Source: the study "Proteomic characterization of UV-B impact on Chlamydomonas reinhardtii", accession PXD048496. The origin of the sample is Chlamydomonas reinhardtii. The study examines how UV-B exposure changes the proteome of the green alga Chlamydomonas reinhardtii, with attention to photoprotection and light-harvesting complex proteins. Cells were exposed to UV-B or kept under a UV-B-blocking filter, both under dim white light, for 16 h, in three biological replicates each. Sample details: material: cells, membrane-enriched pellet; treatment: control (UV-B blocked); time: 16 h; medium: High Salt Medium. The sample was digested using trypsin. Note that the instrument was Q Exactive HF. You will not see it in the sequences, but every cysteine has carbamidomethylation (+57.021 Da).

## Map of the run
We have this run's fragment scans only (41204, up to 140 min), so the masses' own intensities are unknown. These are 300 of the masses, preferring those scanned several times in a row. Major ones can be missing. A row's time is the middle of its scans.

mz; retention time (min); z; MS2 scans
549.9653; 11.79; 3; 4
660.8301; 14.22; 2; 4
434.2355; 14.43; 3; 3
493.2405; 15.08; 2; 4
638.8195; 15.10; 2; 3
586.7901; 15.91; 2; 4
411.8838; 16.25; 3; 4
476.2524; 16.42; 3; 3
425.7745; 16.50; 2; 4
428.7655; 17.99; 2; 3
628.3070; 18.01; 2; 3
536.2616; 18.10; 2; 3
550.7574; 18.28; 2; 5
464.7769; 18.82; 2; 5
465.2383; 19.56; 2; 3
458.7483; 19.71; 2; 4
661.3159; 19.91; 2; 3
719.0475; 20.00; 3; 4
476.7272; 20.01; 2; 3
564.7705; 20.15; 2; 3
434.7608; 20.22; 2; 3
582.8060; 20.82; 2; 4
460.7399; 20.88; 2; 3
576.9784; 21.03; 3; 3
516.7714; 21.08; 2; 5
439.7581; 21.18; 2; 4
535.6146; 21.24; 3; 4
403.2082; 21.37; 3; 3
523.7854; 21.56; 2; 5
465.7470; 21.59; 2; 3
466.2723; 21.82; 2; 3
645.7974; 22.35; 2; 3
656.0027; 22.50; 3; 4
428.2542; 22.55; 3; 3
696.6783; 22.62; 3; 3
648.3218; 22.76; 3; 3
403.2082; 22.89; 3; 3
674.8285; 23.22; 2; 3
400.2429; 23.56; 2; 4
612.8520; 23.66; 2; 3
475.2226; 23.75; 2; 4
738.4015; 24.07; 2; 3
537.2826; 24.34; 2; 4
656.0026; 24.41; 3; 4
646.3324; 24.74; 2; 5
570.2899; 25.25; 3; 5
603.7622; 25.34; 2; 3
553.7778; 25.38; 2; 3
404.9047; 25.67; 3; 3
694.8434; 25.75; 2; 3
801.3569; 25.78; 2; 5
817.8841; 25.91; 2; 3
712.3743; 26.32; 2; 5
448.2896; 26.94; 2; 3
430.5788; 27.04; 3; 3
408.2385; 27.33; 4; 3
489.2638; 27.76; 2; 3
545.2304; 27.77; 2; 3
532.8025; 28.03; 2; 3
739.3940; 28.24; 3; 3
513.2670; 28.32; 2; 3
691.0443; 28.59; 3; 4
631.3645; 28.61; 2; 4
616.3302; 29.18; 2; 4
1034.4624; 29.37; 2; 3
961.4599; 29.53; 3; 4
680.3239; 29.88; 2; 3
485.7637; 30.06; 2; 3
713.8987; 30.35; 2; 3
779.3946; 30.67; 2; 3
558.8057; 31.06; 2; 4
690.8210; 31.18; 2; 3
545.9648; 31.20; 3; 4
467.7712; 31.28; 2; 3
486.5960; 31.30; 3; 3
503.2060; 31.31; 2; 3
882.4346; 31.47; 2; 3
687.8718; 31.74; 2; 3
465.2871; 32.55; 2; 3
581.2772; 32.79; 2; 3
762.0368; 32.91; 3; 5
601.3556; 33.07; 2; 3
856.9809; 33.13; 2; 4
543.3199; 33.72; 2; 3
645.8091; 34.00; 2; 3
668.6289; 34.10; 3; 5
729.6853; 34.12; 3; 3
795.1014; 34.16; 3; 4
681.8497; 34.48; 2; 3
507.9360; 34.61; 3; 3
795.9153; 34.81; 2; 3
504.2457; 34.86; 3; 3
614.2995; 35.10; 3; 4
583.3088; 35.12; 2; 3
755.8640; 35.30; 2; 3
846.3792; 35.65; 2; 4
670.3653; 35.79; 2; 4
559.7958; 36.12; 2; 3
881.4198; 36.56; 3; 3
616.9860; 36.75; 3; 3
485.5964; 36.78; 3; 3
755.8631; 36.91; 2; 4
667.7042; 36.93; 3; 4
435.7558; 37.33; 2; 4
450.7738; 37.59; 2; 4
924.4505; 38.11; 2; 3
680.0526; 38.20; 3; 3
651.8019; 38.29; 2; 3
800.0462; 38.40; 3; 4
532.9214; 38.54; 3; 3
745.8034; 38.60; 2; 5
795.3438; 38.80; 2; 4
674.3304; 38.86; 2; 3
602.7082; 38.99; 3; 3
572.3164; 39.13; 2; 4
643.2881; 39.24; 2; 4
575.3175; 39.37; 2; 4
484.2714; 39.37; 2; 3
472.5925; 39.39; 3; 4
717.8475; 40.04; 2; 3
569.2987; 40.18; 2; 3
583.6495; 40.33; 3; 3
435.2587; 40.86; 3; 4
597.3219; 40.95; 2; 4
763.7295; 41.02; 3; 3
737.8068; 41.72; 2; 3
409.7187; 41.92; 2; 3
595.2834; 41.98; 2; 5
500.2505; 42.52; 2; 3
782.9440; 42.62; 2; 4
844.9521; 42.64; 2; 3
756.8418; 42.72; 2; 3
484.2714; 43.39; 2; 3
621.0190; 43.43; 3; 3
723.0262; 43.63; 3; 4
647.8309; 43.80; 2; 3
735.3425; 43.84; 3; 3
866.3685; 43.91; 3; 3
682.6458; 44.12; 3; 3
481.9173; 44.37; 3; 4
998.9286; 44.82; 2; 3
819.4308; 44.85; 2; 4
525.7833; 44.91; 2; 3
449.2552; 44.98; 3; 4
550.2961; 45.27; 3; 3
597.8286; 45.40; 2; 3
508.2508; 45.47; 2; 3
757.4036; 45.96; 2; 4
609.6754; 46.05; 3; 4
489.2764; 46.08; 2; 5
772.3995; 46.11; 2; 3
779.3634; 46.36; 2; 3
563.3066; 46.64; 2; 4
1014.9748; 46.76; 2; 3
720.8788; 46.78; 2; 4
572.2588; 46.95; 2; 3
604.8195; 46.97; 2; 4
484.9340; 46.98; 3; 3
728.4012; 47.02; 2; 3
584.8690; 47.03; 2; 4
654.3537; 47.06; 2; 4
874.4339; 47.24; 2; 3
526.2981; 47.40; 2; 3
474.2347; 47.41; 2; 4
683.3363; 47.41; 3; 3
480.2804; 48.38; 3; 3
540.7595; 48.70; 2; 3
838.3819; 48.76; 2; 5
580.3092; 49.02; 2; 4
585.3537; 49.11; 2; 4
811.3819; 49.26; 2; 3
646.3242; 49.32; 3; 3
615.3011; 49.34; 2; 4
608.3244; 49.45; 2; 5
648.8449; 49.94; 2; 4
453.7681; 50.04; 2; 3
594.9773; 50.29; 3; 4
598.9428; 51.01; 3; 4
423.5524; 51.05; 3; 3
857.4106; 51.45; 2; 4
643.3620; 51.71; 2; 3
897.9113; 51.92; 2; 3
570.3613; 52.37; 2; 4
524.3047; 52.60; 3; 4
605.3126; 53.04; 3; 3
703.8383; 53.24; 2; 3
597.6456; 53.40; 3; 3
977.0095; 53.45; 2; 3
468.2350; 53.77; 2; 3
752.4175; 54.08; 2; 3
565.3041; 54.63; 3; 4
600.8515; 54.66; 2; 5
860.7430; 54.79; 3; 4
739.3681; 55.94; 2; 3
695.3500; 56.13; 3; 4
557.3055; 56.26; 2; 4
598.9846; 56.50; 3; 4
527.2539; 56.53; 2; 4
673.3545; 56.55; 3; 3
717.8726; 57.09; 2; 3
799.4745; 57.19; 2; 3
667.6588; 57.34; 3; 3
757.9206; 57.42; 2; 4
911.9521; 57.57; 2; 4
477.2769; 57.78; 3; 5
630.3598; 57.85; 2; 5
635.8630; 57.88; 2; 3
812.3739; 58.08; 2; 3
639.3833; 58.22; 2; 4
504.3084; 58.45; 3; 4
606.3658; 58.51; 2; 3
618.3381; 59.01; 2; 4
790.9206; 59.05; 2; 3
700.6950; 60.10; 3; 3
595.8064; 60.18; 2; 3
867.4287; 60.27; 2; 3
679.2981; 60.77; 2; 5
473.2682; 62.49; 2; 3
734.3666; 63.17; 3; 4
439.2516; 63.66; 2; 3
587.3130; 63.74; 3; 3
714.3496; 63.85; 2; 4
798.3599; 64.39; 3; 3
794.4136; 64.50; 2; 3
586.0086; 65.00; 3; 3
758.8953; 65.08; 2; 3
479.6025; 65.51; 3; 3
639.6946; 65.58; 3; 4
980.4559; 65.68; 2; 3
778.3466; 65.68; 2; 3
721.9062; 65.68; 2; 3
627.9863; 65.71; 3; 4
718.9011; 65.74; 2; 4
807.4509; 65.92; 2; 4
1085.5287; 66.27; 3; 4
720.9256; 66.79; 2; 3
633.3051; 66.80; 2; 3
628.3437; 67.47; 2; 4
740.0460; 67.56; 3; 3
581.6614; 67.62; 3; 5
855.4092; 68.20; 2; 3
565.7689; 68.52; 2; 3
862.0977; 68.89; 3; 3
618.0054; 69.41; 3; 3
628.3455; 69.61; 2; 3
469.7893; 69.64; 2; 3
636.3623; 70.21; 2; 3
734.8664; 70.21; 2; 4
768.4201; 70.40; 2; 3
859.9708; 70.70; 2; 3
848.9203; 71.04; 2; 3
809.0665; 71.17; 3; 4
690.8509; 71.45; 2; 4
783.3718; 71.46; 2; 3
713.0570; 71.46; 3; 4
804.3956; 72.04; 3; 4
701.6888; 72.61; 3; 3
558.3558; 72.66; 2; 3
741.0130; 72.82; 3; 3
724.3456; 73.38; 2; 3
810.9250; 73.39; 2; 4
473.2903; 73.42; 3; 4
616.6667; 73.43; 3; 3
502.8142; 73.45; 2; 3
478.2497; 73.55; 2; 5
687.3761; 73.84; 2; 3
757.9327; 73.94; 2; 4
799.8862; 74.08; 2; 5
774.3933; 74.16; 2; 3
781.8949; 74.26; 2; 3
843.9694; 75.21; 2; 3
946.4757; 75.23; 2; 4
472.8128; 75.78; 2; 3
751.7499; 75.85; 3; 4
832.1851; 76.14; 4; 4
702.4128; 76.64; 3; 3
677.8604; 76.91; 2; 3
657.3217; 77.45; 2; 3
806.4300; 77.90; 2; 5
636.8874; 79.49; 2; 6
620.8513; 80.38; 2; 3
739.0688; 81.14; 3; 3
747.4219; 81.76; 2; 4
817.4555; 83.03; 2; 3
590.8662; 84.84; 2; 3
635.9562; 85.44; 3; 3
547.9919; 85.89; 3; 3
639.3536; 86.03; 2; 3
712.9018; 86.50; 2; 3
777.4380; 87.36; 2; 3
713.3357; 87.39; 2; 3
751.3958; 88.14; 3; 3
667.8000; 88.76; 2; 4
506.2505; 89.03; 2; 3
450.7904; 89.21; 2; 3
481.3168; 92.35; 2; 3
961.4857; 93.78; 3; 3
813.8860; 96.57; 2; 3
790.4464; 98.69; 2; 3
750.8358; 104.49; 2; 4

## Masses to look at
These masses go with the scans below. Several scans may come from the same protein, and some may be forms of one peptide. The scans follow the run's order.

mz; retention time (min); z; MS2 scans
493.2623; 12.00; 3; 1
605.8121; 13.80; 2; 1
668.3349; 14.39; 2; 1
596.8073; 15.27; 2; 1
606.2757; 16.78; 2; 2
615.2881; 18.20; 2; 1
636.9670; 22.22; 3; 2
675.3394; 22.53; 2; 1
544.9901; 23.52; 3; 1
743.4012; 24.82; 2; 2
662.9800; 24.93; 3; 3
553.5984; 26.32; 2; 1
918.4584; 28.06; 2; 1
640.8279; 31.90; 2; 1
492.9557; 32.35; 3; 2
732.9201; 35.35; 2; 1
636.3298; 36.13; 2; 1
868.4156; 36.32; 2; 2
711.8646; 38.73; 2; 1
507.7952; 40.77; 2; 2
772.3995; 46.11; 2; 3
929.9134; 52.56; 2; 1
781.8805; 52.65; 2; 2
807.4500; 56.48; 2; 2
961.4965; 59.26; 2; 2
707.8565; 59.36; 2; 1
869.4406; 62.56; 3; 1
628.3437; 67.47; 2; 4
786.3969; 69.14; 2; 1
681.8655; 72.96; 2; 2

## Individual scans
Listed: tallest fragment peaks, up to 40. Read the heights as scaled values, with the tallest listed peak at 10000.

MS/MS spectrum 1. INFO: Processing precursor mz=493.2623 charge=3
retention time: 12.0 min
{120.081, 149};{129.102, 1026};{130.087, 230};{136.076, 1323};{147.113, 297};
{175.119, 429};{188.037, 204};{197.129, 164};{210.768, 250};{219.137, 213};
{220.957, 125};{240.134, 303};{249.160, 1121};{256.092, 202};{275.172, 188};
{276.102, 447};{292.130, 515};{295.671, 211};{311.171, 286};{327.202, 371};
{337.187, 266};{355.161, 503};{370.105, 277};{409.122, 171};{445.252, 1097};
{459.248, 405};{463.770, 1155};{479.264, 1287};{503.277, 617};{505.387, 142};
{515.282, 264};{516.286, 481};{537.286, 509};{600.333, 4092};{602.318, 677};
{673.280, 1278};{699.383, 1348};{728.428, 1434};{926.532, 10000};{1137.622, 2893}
ID: LYAGM[Oxidation]PTKPEQVK 99%
Source protein: Uncharacterized protein (CHLRE_12g484700v5, A8JHV4)
Annotated peaks: y1-H2O at 129.102, y1-NH3 at 130.087, Y immonium at 136.076, y1 at 147.113, a2 at 249.160, internal AGM[Oxidation] at 276.102, internal YAG at 292.130, internal PTK at 327.202, internal PEQ at 355.161, y8++ at 463.770, y4 at 503.277, y9++ at 537.286, y5 at 600.333, y6 at 728.428, y8 at 926.532, y11-CH4SO at 1137.622

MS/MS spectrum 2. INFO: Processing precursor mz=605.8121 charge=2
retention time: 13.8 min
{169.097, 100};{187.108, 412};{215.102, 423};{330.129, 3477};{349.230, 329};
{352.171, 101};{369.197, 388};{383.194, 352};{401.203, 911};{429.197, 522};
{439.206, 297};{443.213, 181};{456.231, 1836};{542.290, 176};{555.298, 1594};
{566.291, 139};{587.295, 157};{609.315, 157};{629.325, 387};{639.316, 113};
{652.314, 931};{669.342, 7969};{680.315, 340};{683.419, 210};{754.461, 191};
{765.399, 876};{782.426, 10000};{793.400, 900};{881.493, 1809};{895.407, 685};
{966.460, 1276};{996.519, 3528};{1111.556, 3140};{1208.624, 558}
ID: VDDVINVSGHR 65% or VDDVLNVSGHR 35%
These differ only by I and L, which have the same mass.
Source protein: Acetyl-coenzyme A synthetase (CHLRE_07g353450v5, A8JFR9)
Annotated peaks (best match): a2 at 187.108, b2 at 215.102, b3 at 330.129, y3-NH3 at 352.171, y3 at 369.197, a4 at 401.203, b4 at 429.197, y4-NH3 at 439.206, internal DDVI at 443.213, y4 at 456.231, y5 at 555.298, y6-NH3 at 652.314, y6 at 669.342, y7-NH3 at 765.399, y7 at 782.426, y8 at 881.493, y9 at 996.519, y10 at 1111.556

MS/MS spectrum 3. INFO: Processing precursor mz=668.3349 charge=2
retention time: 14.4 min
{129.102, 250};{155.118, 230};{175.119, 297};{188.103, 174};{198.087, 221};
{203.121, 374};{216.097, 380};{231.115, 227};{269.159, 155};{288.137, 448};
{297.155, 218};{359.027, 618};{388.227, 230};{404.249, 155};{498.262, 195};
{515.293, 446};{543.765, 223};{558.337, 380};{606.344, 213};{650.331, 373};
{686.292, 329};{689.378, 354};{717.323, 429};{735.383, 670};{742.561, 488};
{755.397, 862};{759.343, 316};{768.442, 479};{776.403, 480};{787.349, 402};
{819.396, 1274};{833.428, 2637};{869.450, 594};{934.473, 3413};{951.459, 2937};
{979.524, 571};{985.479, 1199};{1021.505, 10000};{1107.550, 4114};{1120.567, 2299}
ID: NTVSTGSMAVAAAR 99%
Source protein: Chloroplast RNase J variant 1 (RNJ1, B2YFW5)
Annotated peaks: y1 at 175.119, a2 at 188.103, b2-H2O at 198.087, b2 at 216.097, b3-H2O at 297.155, y4 at 388.227, y6 at 558.337, y7 at 689.378, y8 at 776.403, y9 at 833.428, y10 at 934.473, y11 at 1021.505, y12 at 1120.567

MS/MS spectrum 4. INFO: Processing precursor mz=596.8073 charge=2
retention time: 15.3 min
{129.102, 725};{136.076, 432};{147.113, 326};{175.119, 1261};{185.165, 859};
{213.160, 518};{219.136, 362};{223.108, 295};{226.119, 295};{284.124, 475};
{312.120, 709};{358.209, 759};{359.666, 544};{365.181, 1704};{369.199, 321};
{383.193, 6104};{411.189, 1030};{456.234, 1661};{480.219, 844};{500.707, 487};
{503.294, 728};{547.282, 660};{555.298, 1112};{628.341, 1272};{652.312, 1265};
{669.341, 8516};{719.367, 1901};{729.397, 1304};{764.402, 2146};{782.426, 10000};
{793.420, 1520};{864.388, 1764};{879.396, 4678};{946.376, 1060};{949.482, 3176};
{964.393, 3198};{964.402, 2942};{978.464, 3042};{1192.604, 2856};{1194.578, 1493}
ID: VD[Dehydrated]DVINVSGHR 40% or VDD[Dehydrated]VINVSGHR 40% or VD[Dehydrated]DVLNVSGHR 5%
Source protein: Acetyl-coenzyme A synthetase (CHLRE_07g353450v5, A8JFR9)
Annotated peaks (best match): y1 at 175.119, internal VI-CO at 185.165, internal VI at 213.160, a3 at 284.124, b3 at 312.120, y3 at 369.199, a4 at 383.193, b4 at 411.189, y4 at 456.234, y10++ at 547.282, y5 at 555.298, y6-NH3 at 652.312, y6 at 669.341, b7-H2O at 719.367, y7-H2O at 764.402, y7 at 782.426, prec at 1192.604

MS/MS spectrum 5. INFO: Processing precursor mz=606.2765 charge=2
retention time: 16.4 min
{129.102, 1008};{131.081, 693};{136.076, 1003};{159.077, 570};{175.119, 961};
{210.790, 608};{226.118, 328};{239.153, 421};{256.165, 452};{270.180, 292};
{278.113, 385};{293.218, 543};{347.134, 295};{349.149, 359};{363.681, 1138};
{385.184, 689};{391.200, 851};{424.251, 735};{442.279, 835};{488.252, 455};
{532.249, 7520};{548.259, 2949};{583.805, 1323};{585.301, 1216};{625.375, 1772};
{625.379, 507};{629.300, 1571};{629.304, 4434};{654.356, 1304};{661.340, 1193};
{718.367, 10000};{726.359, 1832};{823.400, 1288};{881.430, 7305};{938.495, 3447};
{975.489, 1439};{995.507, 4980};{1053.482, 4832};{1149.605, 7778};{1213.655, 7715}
ID: SAGDYGLGCGVR 99%
Source protein: Chloroplast RNase J variant 1 (RNJ1, B2YFW5)
Annotated peaks: a2 at 131.081, Y immonium at 136.076, b2 at 159.077, y1 at 175.119, internal YGLG at 391.200, y5 at 548.259, y6 at 661.340, y7 at 718.367, y8 at 881.430, y10 at 1053.482

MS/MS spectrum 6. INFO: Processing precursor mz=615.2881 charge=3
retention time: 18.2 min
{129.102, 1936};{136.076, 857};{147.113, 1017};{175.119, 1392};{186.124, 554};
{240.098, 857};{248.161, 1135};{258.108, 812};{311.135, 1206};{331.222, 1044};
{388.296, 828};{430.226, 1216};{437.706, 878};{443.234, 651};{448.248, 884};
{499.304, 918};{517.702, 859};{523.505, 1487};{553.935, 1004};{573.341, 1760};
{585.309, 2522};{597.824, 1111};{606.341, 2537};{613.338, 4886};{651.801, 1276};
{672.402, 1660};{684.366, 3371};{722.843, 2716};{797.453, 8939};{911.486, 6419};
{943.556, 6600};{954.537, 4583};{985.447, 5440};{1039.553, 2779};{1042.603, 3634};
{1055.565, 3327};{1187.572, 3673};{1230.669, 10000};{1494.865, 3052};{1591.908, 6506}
ID: EQAAAADAAADAEAAADRR 90%
Source protein: Mitochondrial carrier protein (CHLRE_03g200543v5, A0A2K3DZJ4)
Annotated peaks: y1 at 175.119, b2-H2O at 240.098, b2 at 258.108, b3-H2O at 311.135, y2 at 331.222, y8++ at 430.226, y13++ at 651.801, y15++ at 722.843, y12 at 1187.572

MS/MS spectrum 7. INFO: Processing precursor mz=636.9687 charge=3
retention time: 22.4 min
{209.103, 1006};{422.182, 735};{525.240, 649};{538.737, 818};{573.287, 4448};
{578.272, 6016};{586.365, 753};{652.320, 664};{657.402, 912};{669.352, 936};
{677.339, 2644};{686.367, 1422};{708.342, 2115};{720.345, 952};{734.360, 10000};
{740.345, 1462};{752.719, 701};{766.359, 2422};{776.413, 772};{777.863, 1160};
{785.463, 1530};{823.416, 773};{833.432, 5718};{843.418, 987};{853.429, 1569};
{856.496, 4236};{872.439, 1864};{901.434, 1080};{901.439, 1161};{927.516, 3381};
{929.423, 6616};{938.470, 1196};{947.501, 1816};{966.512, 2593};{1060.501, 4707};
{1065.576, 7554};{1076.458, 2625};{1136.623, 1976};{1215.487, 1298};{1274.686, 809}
ID: GVVHCVGGYM[Oxidation]VGVGVSCR 90%
Source protein: Acetyl-coenzyme A synthetase (CHLRE_07g353450v5, A8JFR9)
Annotated peaks: y3 at 422.182, b10++ at 538.737, y5 at 578.272, b6 at 652.320, y6 at 677.339, y7 at 734.360, b8 at 766.359, y8 at 833.432, a9 at 901.434, b9 at 929.423, b10 at 1076.458
Another precursor seems to contribute: HAVIIYDDLSK, 2+, precursor 637.34. Ions: b2 at 209.103, y6 at 740.345, y7 at 853.429, y8 at 966.512, y9 at 1065.576, y10 at 1136.623

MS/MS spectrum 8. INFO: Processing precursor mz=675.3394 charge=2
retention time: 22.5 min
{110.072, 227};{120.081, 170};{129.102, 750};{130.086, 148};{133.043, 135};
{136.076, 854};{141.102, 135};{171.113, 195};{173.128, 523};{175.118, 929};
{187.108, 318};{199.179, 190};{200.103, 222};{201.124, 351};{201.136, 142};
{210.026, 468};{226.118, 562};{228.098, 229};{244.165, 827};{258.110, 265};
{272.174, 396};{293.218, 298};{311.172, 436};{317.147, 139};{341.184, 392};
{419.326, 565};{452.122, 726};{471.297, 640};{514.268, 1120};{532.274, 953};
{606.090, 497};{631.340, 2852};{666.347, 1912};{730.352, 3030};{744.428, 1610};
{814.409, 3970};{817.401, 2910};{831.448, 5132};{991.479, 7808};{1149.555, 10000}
ID: LSGTCSLVEVER 99%
Source protein: Chloroplast RNase J variant 1 (RNJ1, B2YFW5)
Annotated peaks: C(cam) immonium at 133.043, a2 at 173.128, y1 at 175.118, b2 at 201.124, b4-H2O at 341.184, y4-H2O at 514.268, y4 at 532.274, y5 at 631.340, prec-H2O++ at 666.347, y6 at 744.428, y7 at 831.448, y8 at 991.479, y10 at 1149.555

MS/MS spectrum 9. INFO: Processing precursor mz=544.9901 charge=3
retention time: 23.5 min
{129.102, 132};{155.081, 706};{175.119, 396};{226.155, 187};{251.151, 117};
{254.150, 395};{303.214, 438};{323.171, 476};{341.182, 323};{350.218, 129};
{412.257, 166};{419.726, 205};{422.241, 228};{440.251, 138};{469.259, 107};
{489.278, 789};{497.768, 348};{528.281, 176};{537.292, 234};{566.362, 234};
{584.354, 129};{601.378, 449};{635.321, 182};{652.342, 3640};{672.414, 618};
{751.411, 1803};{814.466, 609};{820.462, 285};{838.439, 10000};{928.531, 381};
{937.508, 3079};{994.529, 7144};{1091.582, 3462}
ID: LHVIELGGAAAGGAIKR 90%
Source protein: Clathrin heavy chain (CHLRE_02g101400v5, A0A2K3E2B8)
Annotated peaks: y1 at 175.119, b2 at 251.151, y2 at 303.214, b3 at 350.218, y6-NH3 at 584.354, y6 at 601.378, y7 at 672.414, y11 at 928.531

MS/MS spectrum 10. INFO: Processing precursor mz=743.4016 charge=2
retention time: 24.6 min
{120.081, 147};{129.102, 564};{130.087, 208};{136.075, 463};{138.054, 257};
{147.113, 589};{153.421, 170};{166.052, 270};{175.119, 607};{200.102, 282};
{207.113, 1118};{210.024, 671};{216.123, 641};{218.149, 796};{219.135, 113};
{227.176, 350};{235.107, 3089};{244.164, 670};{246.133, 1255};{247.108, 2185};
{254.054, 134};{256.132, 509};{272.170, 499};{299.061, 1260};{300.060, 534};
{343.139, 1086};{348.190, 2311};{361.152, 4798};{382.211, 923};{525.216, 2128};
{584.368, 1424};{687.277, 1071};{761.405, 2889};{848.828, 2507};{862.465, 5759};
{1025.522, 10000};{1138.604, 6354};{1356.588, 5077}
ID: SFLLYTSGSTGKPK 99%
Source protein: Acetyl-coenzyme A synthetase (CHLRE_07g353450v5, A8JFR9)
Annotated peaks: F immonium at 120.081, y1-H2O at 129.102, y1-NH3 at 130.087, Y immonium at 136.075, y1 at 147.113, a2 at 207.113, internal LL at 227.176, b2 at 235.107, y2 at 244.164, b3 at 348.190, y8 at 761.405, y9 at 862.465, y10 at 1025.522, y11 at 1138.604

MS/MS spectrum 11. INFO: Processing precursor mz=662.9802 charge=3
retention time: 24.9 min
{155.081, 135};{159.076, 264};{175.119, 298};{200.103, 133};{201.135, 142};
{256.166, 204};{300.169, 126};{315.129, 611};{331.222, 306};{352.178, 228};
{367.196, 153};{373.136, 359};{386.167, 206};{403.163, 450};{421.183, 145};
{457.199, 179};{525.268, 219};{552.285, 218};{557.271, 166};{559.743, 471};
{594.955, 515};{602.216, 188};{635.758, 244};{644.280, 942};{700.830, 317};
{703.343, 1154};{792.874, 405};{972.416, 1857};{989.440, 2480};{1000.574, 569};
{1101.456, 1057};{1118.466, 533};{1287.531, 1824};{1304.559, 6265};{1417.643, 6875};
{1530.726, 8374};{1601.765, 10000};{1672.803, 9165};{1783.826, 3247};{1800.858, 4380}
ID: GEQAALIWEGNDENERR 99%
Source protein: Acetyl-coenzyme A synthetase (CHLRE_07g353450v5, A8JFR9)
Annotated peaks: a2 at 159.076, y1 at 175.119, internal QA at 200.103, internal AAL at 256.166, internal IW at 300.169, b3 at 315.129, y2 at 331.222, y5++ at 352.178, internal ENE at 373.136, b4 at 386.167, b5 at 457.199, y9++ at 559.743, y5 at 703.343, y13-NH3++ at 792.874, y8-NH3 at 972.416, y8 at 989.440, y9-NH3 at 1101.456, y10-NH3 at 1287.531, y10 at 1304.559, y11 at 1417.643, y12 at 1530.726, y13 at 1601.765, y14 at 1672.803, y15-NH3 at 1783.826, y15 at 1800.858

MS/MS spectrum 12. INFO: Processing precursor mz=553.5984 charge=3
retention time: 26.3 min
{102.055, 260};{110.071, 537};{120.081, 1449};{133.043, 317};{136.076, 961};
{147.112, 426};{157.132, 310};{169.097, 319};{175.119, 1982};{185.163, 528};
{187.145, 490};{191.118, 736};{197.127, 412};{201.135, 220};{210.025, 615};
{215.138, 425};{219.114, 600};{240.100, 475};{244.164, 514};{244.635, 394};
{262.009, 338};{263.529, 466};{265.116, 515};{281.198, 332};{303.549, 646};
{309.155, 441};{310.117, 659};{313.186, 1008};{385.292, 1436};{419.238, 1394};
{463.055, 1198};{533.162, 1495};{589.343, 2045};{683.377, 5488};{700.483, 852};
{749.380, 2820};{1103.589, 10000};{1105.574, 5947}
ID: VTHSIPDCCGLIMR 90%
Source protein: Chloroplast RNase J variant 1 (RNJ1, B2YFW5)
Annotated peaks: H immonium at 110.071, C(cam) immonium at 133.043, y1 at 175.119, y3 at 419.238, y5 at 589.343, y6 at 749.380

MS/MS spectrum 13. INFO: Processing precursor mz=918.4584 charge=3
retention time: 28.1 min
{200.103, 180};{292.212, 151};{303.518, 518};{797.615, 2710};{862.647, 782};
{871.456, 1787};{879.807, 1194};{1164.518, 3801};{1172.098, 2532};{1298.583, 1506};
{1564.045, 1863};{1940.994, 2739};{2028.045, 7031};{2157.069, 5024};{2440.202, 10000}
ID: AQNPWESGAAGSSIRPSAPSTSATAPVR 90%
Source protein: Chloroplast RNase J variant 1 (RNJ1, B2YFW5)
Annotated peaks: b2 at 200.103, y18++ at 871.456, y24++ at 1172.098, y21 at 1940.994, y22 at 2028.045, y23 at 2157.069, y25 at 2440.202

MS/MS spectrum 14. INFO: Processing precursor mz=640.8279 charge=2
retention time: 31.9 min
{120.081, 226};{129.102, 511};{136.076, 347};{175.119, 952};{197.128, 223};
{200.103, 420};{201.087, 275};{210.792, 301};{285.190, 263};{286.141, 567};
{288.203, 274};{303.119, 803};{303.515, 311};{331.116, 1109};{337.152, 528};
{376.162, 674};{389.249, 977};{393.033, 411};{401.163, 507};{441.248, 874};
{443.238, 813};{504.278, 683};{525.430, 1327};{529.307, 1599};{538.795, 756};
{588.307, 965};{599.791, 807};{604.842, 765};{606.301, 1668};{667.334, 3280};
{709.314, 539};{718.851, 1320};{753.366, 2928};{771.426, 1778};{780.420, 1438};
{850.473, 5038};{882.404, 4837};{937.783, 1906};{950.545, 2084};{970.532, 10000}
ID: EAATQLYDTLR 90%
Source protein: Amidase domain-containing protein (CHLRE_02g114850v5, A0A2K3E380)
Annotated peaks: Y immonium at 136.076, y1 at 175.119, b2 at 201.087, y2 at 288.203, y3 at 389.249, y4 at 504.278, y5 at 667.334, y6 at 780.420

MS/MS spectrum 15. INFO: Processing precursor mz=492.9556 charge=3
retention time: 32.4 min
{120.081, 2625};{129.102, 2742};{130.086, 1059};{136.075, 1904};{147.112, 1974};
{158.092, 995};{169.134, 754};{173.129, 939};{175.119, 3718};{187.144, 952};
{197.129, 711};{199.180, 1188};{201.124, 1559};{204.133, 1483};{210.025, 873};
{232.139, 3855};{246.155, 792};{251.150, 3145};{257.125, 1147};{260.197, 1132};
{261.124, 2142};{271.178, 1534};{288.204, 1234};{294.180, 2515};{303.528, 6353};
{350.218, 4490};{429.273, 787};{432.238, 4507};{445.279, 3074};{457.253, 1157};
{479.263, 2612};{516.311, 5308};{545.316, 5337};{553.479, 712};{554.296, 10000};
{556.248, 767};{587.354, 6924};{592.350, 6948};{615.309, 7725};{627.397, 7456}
Relative to scan 9, this peptide measures about 156.10 Da lighter. The peaks in common include that scan's b2 and b3. Shifted by that mass: that scan's y2 to 147.112 (y1 here), y6 to 445.279 (y5 here), y7 to 516.311 (y6 here).
ID: LHVIELGGAAAGGAIK 99%
Source protein: Clathrin heavy chain (CHLRE_02g101400v5, A0A2K3E2B8)
Annotated peaks: y1-H2O at 129.102, y1-NH3 at 130.086, y1 at 147.112, b2 at 251.150, internal GGAA at 257.125, y2 at 260.197, y7++ at 294.180, b3 at 350.218, y5 at 445.279, internal HVIE at 479.263, y6 at 516.311, b12++ at 545.316, y7 at 587.354, b5 at 592.350

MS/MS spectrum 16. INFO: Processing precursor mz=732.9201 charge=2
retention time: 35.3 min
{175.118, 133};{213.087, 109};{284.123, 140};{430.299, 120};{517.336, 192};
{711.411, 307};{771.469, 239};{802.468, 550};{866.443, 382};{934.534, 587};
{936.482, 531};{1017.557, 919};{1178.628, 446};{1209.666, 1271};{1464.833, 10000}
ID: VRQFYTAPTLLR 90%
Source protein: Acetyl-coenzyme A synthetase (CHLRE_07g353450v5, A8JFR9)
Annotated peaks: y1 at 175.118, y7 at 771.469, b7 at 866.443, y8 at 934.534, y10 at 1209.666, prec at 1464.833
Another precursor seems to contribute: APDYSQGEVSGLLK, 2+, precursor 732.37. Ions: b3 at 284.123, y4 at 430.299, y5 at 517.336, y8 at 802.468, y10 at 1017.557

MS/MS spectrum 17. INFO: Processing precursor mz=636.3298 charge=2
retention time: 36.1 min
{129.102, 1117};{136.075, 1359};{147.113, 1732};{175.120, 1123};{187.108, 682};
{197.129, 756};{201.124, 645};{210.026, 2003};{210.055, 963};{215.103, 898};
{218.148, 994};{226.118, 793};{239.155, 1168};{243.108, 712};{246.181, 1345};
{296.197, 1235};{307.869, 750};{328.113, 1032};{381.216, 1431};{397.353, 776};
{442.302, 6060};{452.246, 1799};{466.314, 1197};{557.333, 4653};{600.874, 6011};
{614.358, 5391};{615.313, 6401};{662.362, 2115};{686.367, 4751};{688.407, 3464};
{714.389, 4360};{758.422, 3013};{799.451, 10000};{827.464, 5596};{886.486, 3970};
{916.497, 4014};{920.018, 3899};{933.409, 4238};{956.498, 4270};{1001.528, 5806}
ID: VDTELVYAYAK 99%
Source protein: Clathrin heavy chain (CHLRE_02g101400v5, A0A2K3E2B8)
Annotated peaks: y1-H2O at 129.102, Y immonium at 136.075, y1 at 147.113, a2 at 187.108, y2-NH3 at 201.124, b2 at 215.103, y2 at 218.148, y3 at 381.216, y4 at 452.246, y5 at 615.313, y6 at 714.389, y7 at 827.464, y8 at 956.498
Another precursor seems to contribute: VGLNSIEDPVVK, 2+, precursor 635.35. Ions: y2 at 246.181, y4 at 442.302, y5 at 557.333, y6 at 686.367, y7 at 799.451, y8 at 886.486

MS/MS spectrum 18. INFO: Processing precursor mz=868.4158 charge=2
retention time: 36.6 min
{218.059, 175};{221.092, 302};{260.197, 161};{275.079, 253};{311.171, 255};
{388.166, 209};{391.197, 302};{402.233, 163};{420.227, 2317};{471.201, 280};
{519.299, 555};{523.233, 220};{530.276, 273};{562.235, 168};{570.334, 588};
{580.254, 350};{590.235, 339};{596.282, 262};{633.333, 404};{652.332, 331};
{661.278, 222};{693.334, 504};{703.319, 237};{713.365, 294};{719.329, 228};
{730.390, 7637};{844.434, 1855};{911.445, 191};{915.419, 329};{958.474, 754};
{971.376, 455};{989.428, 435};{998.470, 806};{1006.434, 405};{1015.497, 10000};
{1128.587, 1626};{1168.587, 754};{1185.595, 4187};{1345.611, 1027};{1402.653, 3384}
ID: YGLGCGIGNNPNVCLK 99%
Source protein: Pherophorin domain-containing protein (CHLRE_06g258800v5, A0A2K3DMI5)
Annotated peaks: internal GC at 218.059, b2 at 221.092, y2 at 260.197, internal GCG at 275.079, internal PNV at 311.171, internal GLGC at 388.166, b4 at 391.197, y3 at 420.227, internal PNVC at 471.201, y4 at 519.299, b6-H2O at 590.235, y5 at 633.333, b7-H2O at 703.319, y6-NH3 at 713.365, y6 at 730.390, y7 at 844.434, y8 at 958.474, y9-NH3 at 998.470, b10 at 1006.434, y9 at 1015.497, y10 at 1128.587, y11-NH3 at 1168.587, y11 at 1185.595, y13 at 1402.653

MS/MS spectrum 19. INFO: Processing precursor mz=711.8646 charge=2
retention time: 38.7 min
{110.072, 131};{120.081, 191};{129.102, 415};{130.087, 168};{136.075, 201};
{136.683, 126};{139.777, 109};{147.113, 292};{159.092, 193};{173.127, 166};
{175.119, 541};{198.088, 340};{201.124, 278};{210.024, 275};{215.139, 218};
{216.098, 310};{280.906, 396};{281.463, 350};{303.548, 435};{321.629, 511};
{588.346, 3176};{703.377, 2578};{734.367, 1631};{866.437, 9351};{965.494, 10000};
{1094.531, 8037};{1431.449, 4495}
ID: AGSLEVYDLGAATR 99%
Source protein: Small-subunit processome Utp12 domain-containing protein (CHLRE_10g438700v5, A0A2K3DAC8)
Annotated peaks: Y immonium at 136.075, internal SL-CO at 173.127, y1 at 175.119, b3-H2O at 198.088, internal SL at 201.124, b3 at 216.098, y6 at 588.346, y7 at 703.377, y8 at 866.437, y9 at 965.494

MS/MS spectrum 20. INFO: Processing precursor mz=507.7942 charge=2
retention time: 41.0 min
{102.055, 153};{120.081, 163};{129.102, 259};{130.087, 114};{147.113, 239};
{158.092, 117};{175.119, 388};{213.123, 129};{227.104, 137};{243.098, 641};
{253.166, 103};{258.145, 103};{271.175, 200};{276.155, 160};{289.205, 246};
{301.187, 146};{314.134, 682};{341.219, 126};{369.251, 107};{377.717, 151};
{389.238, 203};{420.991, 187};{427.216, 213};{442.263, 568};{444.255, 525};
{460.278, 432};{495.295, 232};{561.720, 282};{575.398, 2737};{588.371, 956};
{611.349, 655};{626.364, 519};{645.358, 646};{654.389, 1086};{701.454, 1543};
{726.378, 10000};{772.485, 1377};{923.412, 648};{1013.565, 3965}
ID: [Acetyl]-AEALKALEK 99%
Source protein: Uncharacterized protein (CHLRE_12g484700v5, A8JHV4)
Annotated peaks: E immonium at 102.055, y1-H2O at 129.102, y1-NH3 at 130.087, y1 at 147.113, b2 at 243.098, y2-H2O at 258.145, y2 at 276.155, b3 at 314.134, y3 at 389.238, b4 at 427.216, y4-H2O at 442.263, y4 at 460.278, y5 at 588.371, y6 at 701.454, y7 at 772.485

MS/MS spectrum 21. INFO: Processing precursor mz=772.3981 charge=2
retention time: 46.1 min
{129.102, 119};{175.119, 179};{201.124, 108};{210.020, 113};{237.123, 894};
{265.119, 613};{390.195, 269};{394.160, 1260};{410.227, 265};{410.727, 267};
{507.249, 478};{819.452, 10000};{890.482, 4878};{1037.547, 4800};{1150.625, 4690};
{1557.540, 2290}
ID: TYEIFAPFKGTGGR 90%
Source protein: Pherophorin domain-containing protein (CHLRE_06g258800v5, A0A2K3DMI5)
Annotated peaks: y1 at 175.119, a2 at 237.123, b2 at 265.119, b3 at 394.160, y8++ at 410.227, y8++ iso1 at 410.727, b4 at 507.249, y8 at 819.452, y9 at 890.482, y10 at 1037.547, y11 at 1150.625

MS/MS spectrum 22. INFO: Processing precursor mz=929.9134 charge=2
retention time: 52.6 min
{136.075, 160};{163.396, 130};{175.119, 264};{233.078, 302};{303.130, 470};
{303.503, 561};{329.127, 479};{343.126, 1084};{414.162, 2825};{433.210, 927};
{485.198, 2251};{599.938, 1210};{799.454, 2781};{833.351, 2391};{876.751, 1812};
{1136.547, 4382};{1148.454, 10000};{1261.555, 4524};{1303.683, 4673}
ID: [Formyl]-GEQAALIWEGNDENER 30%
Source protein: Acetyl-coenzyme A synthetase (CHLRE_07g353450v5, A8JFR9), if the peptide is right
Annotated peaks: y1 at 175.119, b3 at 343.126, b4 at 414.162, b5 at 485.198, y7 at 833.351, y9 at 1148.454, y10 at 1261.555

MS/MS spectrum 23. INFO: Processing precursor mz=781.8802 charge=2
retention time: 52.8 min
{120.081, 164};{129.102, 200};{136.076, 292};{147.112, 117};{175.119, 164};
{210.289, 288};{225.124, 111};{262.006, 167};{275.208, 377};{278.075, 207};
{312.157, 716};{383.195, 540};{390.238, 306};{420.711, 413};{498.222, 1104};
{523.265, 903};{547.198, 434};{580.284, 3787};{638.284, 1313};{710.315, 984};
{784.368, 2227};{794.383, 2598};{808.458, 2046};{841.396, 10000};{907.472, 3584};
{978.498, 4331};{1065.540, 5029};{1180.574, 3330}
ID: [Gln->pyro-Glu]-QISADSALMCLDKK 99%
Source protein: Clathrin heavy chain (CHLRE_02g101400v5, A0A2K3E2B8)
Annotated peaks: y1-H2O at 129.102, y1 at 147.112, b2 at 225.124, y2 at 275.208, b3 at 312.157, b4 at 383.195, y3 at 390.238, b5 at 498.222, b7-H2O at 638.284, y6 at 794.383, y7 at 907.472, y8 at 978.498, y9 at 1065.540, y10 at 1180.574

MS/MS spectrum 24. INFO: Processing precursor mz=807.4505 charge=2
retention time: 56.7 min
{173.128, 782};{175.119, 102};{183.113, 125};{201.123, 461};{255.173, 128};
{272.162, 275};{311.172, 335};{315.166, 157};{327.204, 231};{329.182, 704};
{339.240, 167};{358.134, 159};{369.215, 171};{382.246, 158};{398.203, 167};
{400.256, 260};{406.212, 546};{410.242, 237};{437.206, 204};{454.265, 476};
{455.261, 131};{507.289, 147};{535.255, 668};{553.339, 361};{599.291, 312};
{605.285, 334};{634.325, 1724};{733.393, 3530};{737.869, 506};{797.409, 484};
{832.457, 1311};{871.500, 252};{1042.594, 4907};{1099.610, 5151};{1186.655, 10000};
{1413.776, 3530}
ID: TVAGVSGPLVVVECVK 99%
Source protein: Vacuolar proton pump subunit B (CHLRE_02g076350v5, A8IA45)
Annotated peaks: a2 at 173.128, b2-H2O at 183.113, b2 at 201.123, b3 at 272.162, b4-H2O at 311.172, internal AGVS at 315.166, internal VAGV at 327.204, b4 at 329.182, y3 at 406.212, b5-H2O at 410.242, y4 at 535.255, y5 at 634.325, y6 at 733.393, y7 at 832.457, y9 at 1042.594, y10 at 1099.610, y11 at 1186.655, y14 at 1413.776

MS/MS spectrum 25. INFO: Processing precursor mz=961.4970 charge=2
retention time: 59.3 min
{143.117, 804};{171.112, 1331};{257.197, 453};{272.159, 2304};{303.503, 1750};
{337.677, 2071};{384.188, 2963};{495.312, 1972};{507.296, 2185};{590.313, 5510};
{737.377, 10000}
ID: AVTAGTAGDTLQVFNLDTK 60%
Source protein: Clathrin heavy chain (CHLRE_02g101400v5, A0A2K3E2B8), if the peptide is right
Annotated peaks: a2 at 143.117, b2 at 171.112, b3 at 272.159, y5 at 590.313, y6 at 737.377

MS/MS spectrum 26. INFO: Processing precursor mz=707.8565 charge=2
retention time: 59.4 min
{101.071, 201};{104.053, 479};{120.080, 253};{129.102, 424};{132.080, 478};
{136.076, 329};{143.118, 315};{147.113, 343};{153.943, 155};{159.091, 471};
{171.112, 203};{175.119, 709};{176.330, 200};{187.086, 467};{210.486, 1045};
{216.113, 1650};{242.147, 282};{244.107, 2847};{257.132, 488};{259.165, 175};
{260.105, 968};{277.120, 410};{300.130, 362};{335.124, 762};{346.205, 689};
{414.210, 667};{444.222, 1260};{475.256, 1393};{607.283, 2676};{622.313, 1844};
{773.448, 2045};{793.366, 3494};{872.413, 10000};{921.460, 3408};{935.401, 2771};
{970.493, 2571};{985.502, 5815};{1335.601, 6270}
ID: GLMQLYSFEQAK 99%
Source protein: Clathrin heavy chain (CHLRE_02g101400v5, A0A2K3E2B8)
Annotated peaks: Q immonium at 101.071, M immonium at 104.053, F immonium at 120.080, y1-H2O at 129.102, Y immonium at 136.076, a2 at 143.118, y1 at 147.113, b2 at 171.112, y3 at 346.205, y4 at 475.256, y5 at 622.313, y7 at 872.413, y8 at 985.502
Another precursor seems to contribute: GWLGGQGGAADLDKWYGPDR, 3+, precursor 707.00. Ions: y1 at 175.119, b2 at 244.107, b4 at 414.210, y4 at 444.222, y5 at 607.283, y6 at 793.366, y7 at 921.460

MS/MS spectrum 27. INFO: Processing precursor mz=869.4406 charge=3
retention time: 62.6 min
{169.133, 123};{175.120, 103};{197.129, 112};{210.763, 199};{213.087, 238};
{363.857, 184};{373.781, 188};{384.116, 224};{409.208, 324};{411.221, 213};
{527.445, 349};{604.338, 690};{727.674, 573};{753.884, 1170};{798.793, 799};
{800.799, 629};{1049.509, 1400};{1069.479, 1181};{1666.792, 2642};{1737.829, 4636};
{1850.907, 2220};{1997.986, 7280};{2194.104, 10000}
ID: ISPDPVFLACPSDSTGGIYAINRR 90%
Source protein: Clathrin heavy chain (CHLRE_02g101400v5, A0A2K3E2B8)
Annotated peaks: internal PV-CO at 169.133, y1 at 175.120, internal PV at 197.129, internal PD at 213.087, internal PDPV at 409.208, y11++ at 604.338, y14++ at 753.884, y15 at 1666.792, y16 at 1737.829, y17 at 1850.907, y18 at 1997.986, y20 at 2194.104

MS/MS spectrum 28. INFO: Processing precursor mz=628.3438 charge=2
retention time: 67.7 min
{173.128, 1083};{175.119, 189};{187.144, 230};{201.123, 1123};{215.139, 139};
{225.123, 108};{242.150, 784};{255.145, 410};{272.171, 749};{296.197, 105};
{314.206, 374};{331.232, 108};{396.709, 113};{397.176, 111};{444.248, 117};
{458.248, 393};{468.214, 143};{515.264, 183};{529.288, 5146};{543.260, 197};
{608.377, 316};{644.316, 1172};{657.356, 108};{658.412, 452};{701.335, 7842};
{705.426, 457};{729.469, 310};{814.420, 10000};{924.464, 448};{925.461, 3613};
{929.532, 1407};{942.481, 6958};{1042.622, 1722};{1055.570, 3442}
ID: SLLQLGDAWPR 99%
Source protein: Acetyl-coenzyme A synthetase (CHLRE_07g353450v5, A8JFR9)
Annotated peaks: a2 at 173.128, y1 at 175.119, b2 at 201.123, internal LQ at 242.150, y2-NH3 at 255.145, y2 at 272.171, b3-H2O at 296.197, b3 at 314.206, y3 at 458.248, y4 at 529.288, y5 at 644.316, y6 at 701.335, y7 at 814.420, y8-H2O at 924.464, y8 at 942.481, y9 at 1055.570

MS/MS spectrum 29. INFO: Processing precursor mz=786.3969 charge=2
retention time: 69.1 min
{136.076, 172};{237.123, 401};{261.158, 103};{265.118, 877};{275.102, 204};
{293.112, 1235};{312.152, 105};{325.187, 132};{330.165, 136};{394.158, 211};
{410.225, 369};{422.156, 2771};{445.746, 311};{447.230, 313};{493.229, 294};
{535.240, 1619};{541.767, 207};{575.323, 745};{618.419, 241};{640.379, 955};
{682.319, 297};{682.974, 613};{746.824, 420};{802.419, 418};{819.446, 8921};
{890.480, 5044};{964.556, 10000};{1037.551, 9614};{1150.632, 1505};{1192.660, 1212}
Relative to scan 21, this peptide measures about 28.00 Da heavier. Recurring here: that scan's y8, y8++, y9, y10 and y11. Moved by the same mass: that scan's b2 to 293.112, b3 to 422.156, b4 to 535.240.
ID: [Formyl]-TYEIFAPFKGTGGR 85%
Source protein: Pherophorin domain-containing protein (CHLRE_06g258800v5, A0A2K3DMI5)
Annotated peaks: Y immonium at 136.076, internal IF at 261.158, a2 at 265.118, b2-H2O at 275.102, b2 at 293.112, a3 at 394.158, y8++ at 410.225, b3 at 422.156, y9++ at 445.746, y5 at 447.230, b4 at 535.240, y6 at 575.323, y8-NH3 at 802.419, y8 at 819.446, y9 at 890.480, y10 at 1037.551, y11 at 1150.632

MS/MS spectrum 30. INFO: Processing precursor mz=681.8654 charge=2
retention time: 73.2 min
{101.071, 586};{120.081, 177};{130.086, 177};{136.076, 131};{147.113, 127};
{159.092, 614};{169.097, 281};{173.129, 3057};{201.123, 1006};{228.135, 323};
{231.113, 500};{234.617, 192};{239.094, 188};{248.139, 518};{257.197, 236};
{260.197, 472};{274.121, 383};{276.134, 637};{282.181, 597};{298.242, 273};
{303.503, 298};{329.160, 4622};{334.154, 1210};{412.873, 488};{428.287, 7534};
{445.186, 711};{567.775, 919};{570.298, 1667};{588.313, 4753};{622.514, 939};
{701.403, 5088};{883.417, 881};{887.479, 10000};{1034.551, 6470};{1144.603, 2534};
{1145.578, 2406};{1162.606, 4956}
ID: TVQFWLCPALK 99%
Source protein: Pherophorin domain-containing protein (CHLRE_06g258800v5, A0A2K3DMI5)
Annotated peaks: Q immonium at 101.071, F immonium at 120.081, y1-NH3 at 130.086, y1 at 147.113, W immonium at 159.092, internal PA at 169.097, a2 at 173.129, b2 at 201.123, internal VQ at 228.135, internal QF-CO at 248.139, y2 at 260.197, internal LC at 274.121, internal QF at 276.134, internal PAL at 282.181, internal FW at 334.154, y4 at 428.287, y5 at 588.313, y6 at 701.403, y7 at 887.479, y8 at 1034.551, y9-NH3 at 1145.578, y9 at 1162.606

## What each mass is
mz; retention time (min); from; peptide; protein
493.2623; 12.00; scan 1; LYAGM[Oxidation]PTKPEQVK; Uncharacterized protein (A8JHV4)
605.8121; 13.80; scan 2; VDDVINVSGHR (I or L uncertain); Acetyl-coenzyme A synthetase (A8JFR9)
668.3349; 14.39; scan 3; NTVSTGSMAVAAAR; RNJ1
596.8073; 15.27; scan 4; VD[Dehydrated]DVINVSGHR (site uncertain); Acetyl-coenzyme A synthetase (A8JFR9)
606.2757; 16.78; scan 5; SAGDYGLGCGVR; RNJ1
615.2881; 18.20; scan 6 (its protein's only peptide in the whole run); EQAAAADAAADAEAAADRR; Mitochondrial carrier protein (A0A2K3DZJ4) (rests on one peptide)
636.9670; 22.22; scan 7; GVVHCVGGYM[Oxidation]VGVGVSCR; Acetyl-coenzyme A synthetase (A8JFR9)
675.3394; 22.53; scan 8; LSGTCSLVEVER; RNJ1
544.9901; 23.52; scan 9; LHVIELGGAAAGGAIKR; Clathrin heavy chain (A0A2K3E2B8)
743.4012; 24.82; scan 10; SFLLYTSGSTGKPK; Acetyl-coenzyme A synthetase (A8JFR9)
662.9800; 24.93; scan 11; GEQAALIWEGNDENERR; Acetyl-coenzyme A synthetase (A8JFR9)
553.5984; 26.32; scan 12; VTHSIPDCCGLIMR; RNJ1
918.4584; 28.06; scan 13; AQNPWESGAAGSSIRPSAPSTSATAPVR; RNJ1
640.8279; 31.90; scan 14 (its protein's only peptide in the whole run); EAATQLYDTLR; Amidase domain-containing protein (A0A2K3E380) (rests on one peptide)
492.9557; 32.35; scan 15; LHVIELGGAAAGGAIK; Clathrin heavy chain (A0A2K3E2B8)
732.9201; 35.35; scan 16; VRQFYTAPTLLR; Acetyl-coenzyme A synthetase (A8JFR9)
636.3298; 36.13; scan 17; VDTELVYAYAK; Clathrin heavy chain (A0A2K3E2B8)
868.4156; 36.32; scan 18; YGLGCGIGNNPNVCLK; Pherophorin domain-containing protein (A0A2K3DMI5)
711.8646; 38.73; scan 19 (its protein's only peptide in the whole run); AGSLEVYDLGAATR; Small-subunit processome Utp12 domain-containing protein (A0A2K3DAC8) (rests on one peptide)
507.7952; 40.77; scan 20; [Acetyl]-AEALKALEK; Uncharacterized protein (A8JHV4)
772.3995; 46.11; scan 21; TYEIFAPFKGTGGR; Pherophorin domain-containing protein (A0A2K3DMI5)
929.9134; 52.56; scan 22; [Formyl]-GEQAALIWEGNDENER (only a guess); Acetyl-coenzyme A synthetase (A8JFR9), if the peptide is right
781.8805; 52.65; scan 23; [Gln->pyro-Glu]-QISADSALMCLDKK; Clathrin heavy chain (A0A2K3E2B8)
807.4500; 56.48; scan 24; TVAGVSGPLVVVECVK; Vacuolar proton pump subunit B (A8IA45)
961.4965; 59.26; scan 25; AVTAGTAGDTLQVFNLDTK (uncertain); Clathrin heavy chain (A0A2K3E2B8), if the peptide is right
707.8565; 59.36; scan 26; GLMQLYSFEQAK; Clathrin heavy chain (A0A2K3E2B8)
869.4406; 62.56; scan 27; ISPDPVFLACPSDSTGGIYAINRR; Clathrin heavy chain (A0A2K3E2B8)
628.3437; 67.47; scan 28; SLLQLGDAWPR; Acetyl-coenzyme A synthetase (A8JFR9)
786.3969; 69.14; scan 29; [Formyl]-TYEIFAPFKGTGGR; Pherophorin domain-containing protein (A0A2K3DMI5)
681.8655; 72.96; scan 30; TVQFWLCPALK; Pherophorin domain-containing protein (A0A2K3DMI5)

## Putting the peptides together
- Scans 1 and 20: 2 peptides of Uncharacterized protein (CHLRE_12g484700v5, A8JHV4). These scans cover residues 2-10 and 93-105 of its 118 residues.
- Scans 2, 4, 7, 10, 11, 16 and 28: 6 peptides of Acetyl-coenzyme A synthetase (CHLRE_07g353450v5, A8JFR9). These scans cover residues 101-117, 276-307, 368-390 and 536-546 of its 667 residues. Scan 22 may belong here too.
- Scans 3, 5, 8, 12 and 13: 5 peptides of Chloroplast RNase J variant 1 (RNJ1, B2YFW5). These scans cover residues 252-265, 545-558, 615-626, 654-665 and 736-763 of its 920 residues.
- Scans 9, 15, 17, 23, 26 and 27: 6 peptides of Clathrin heavy chain (CHLRE_02g101400v5, A0A2K3E2B8). These scans cover residues 62-75, 187-198, 240-256, 308-331 and 1180-1190 of its 1711 residues. Scan 25 may belong here too.
- Scans 18, 21, 29 and 30: 3 peptides of Pherophorin domain-containing protein (CHLRE_06g258800v5, A0A2K3DMI5). These scans cover residues 405-420, 1104-1117 and 1125-1135 of its 1259 residues.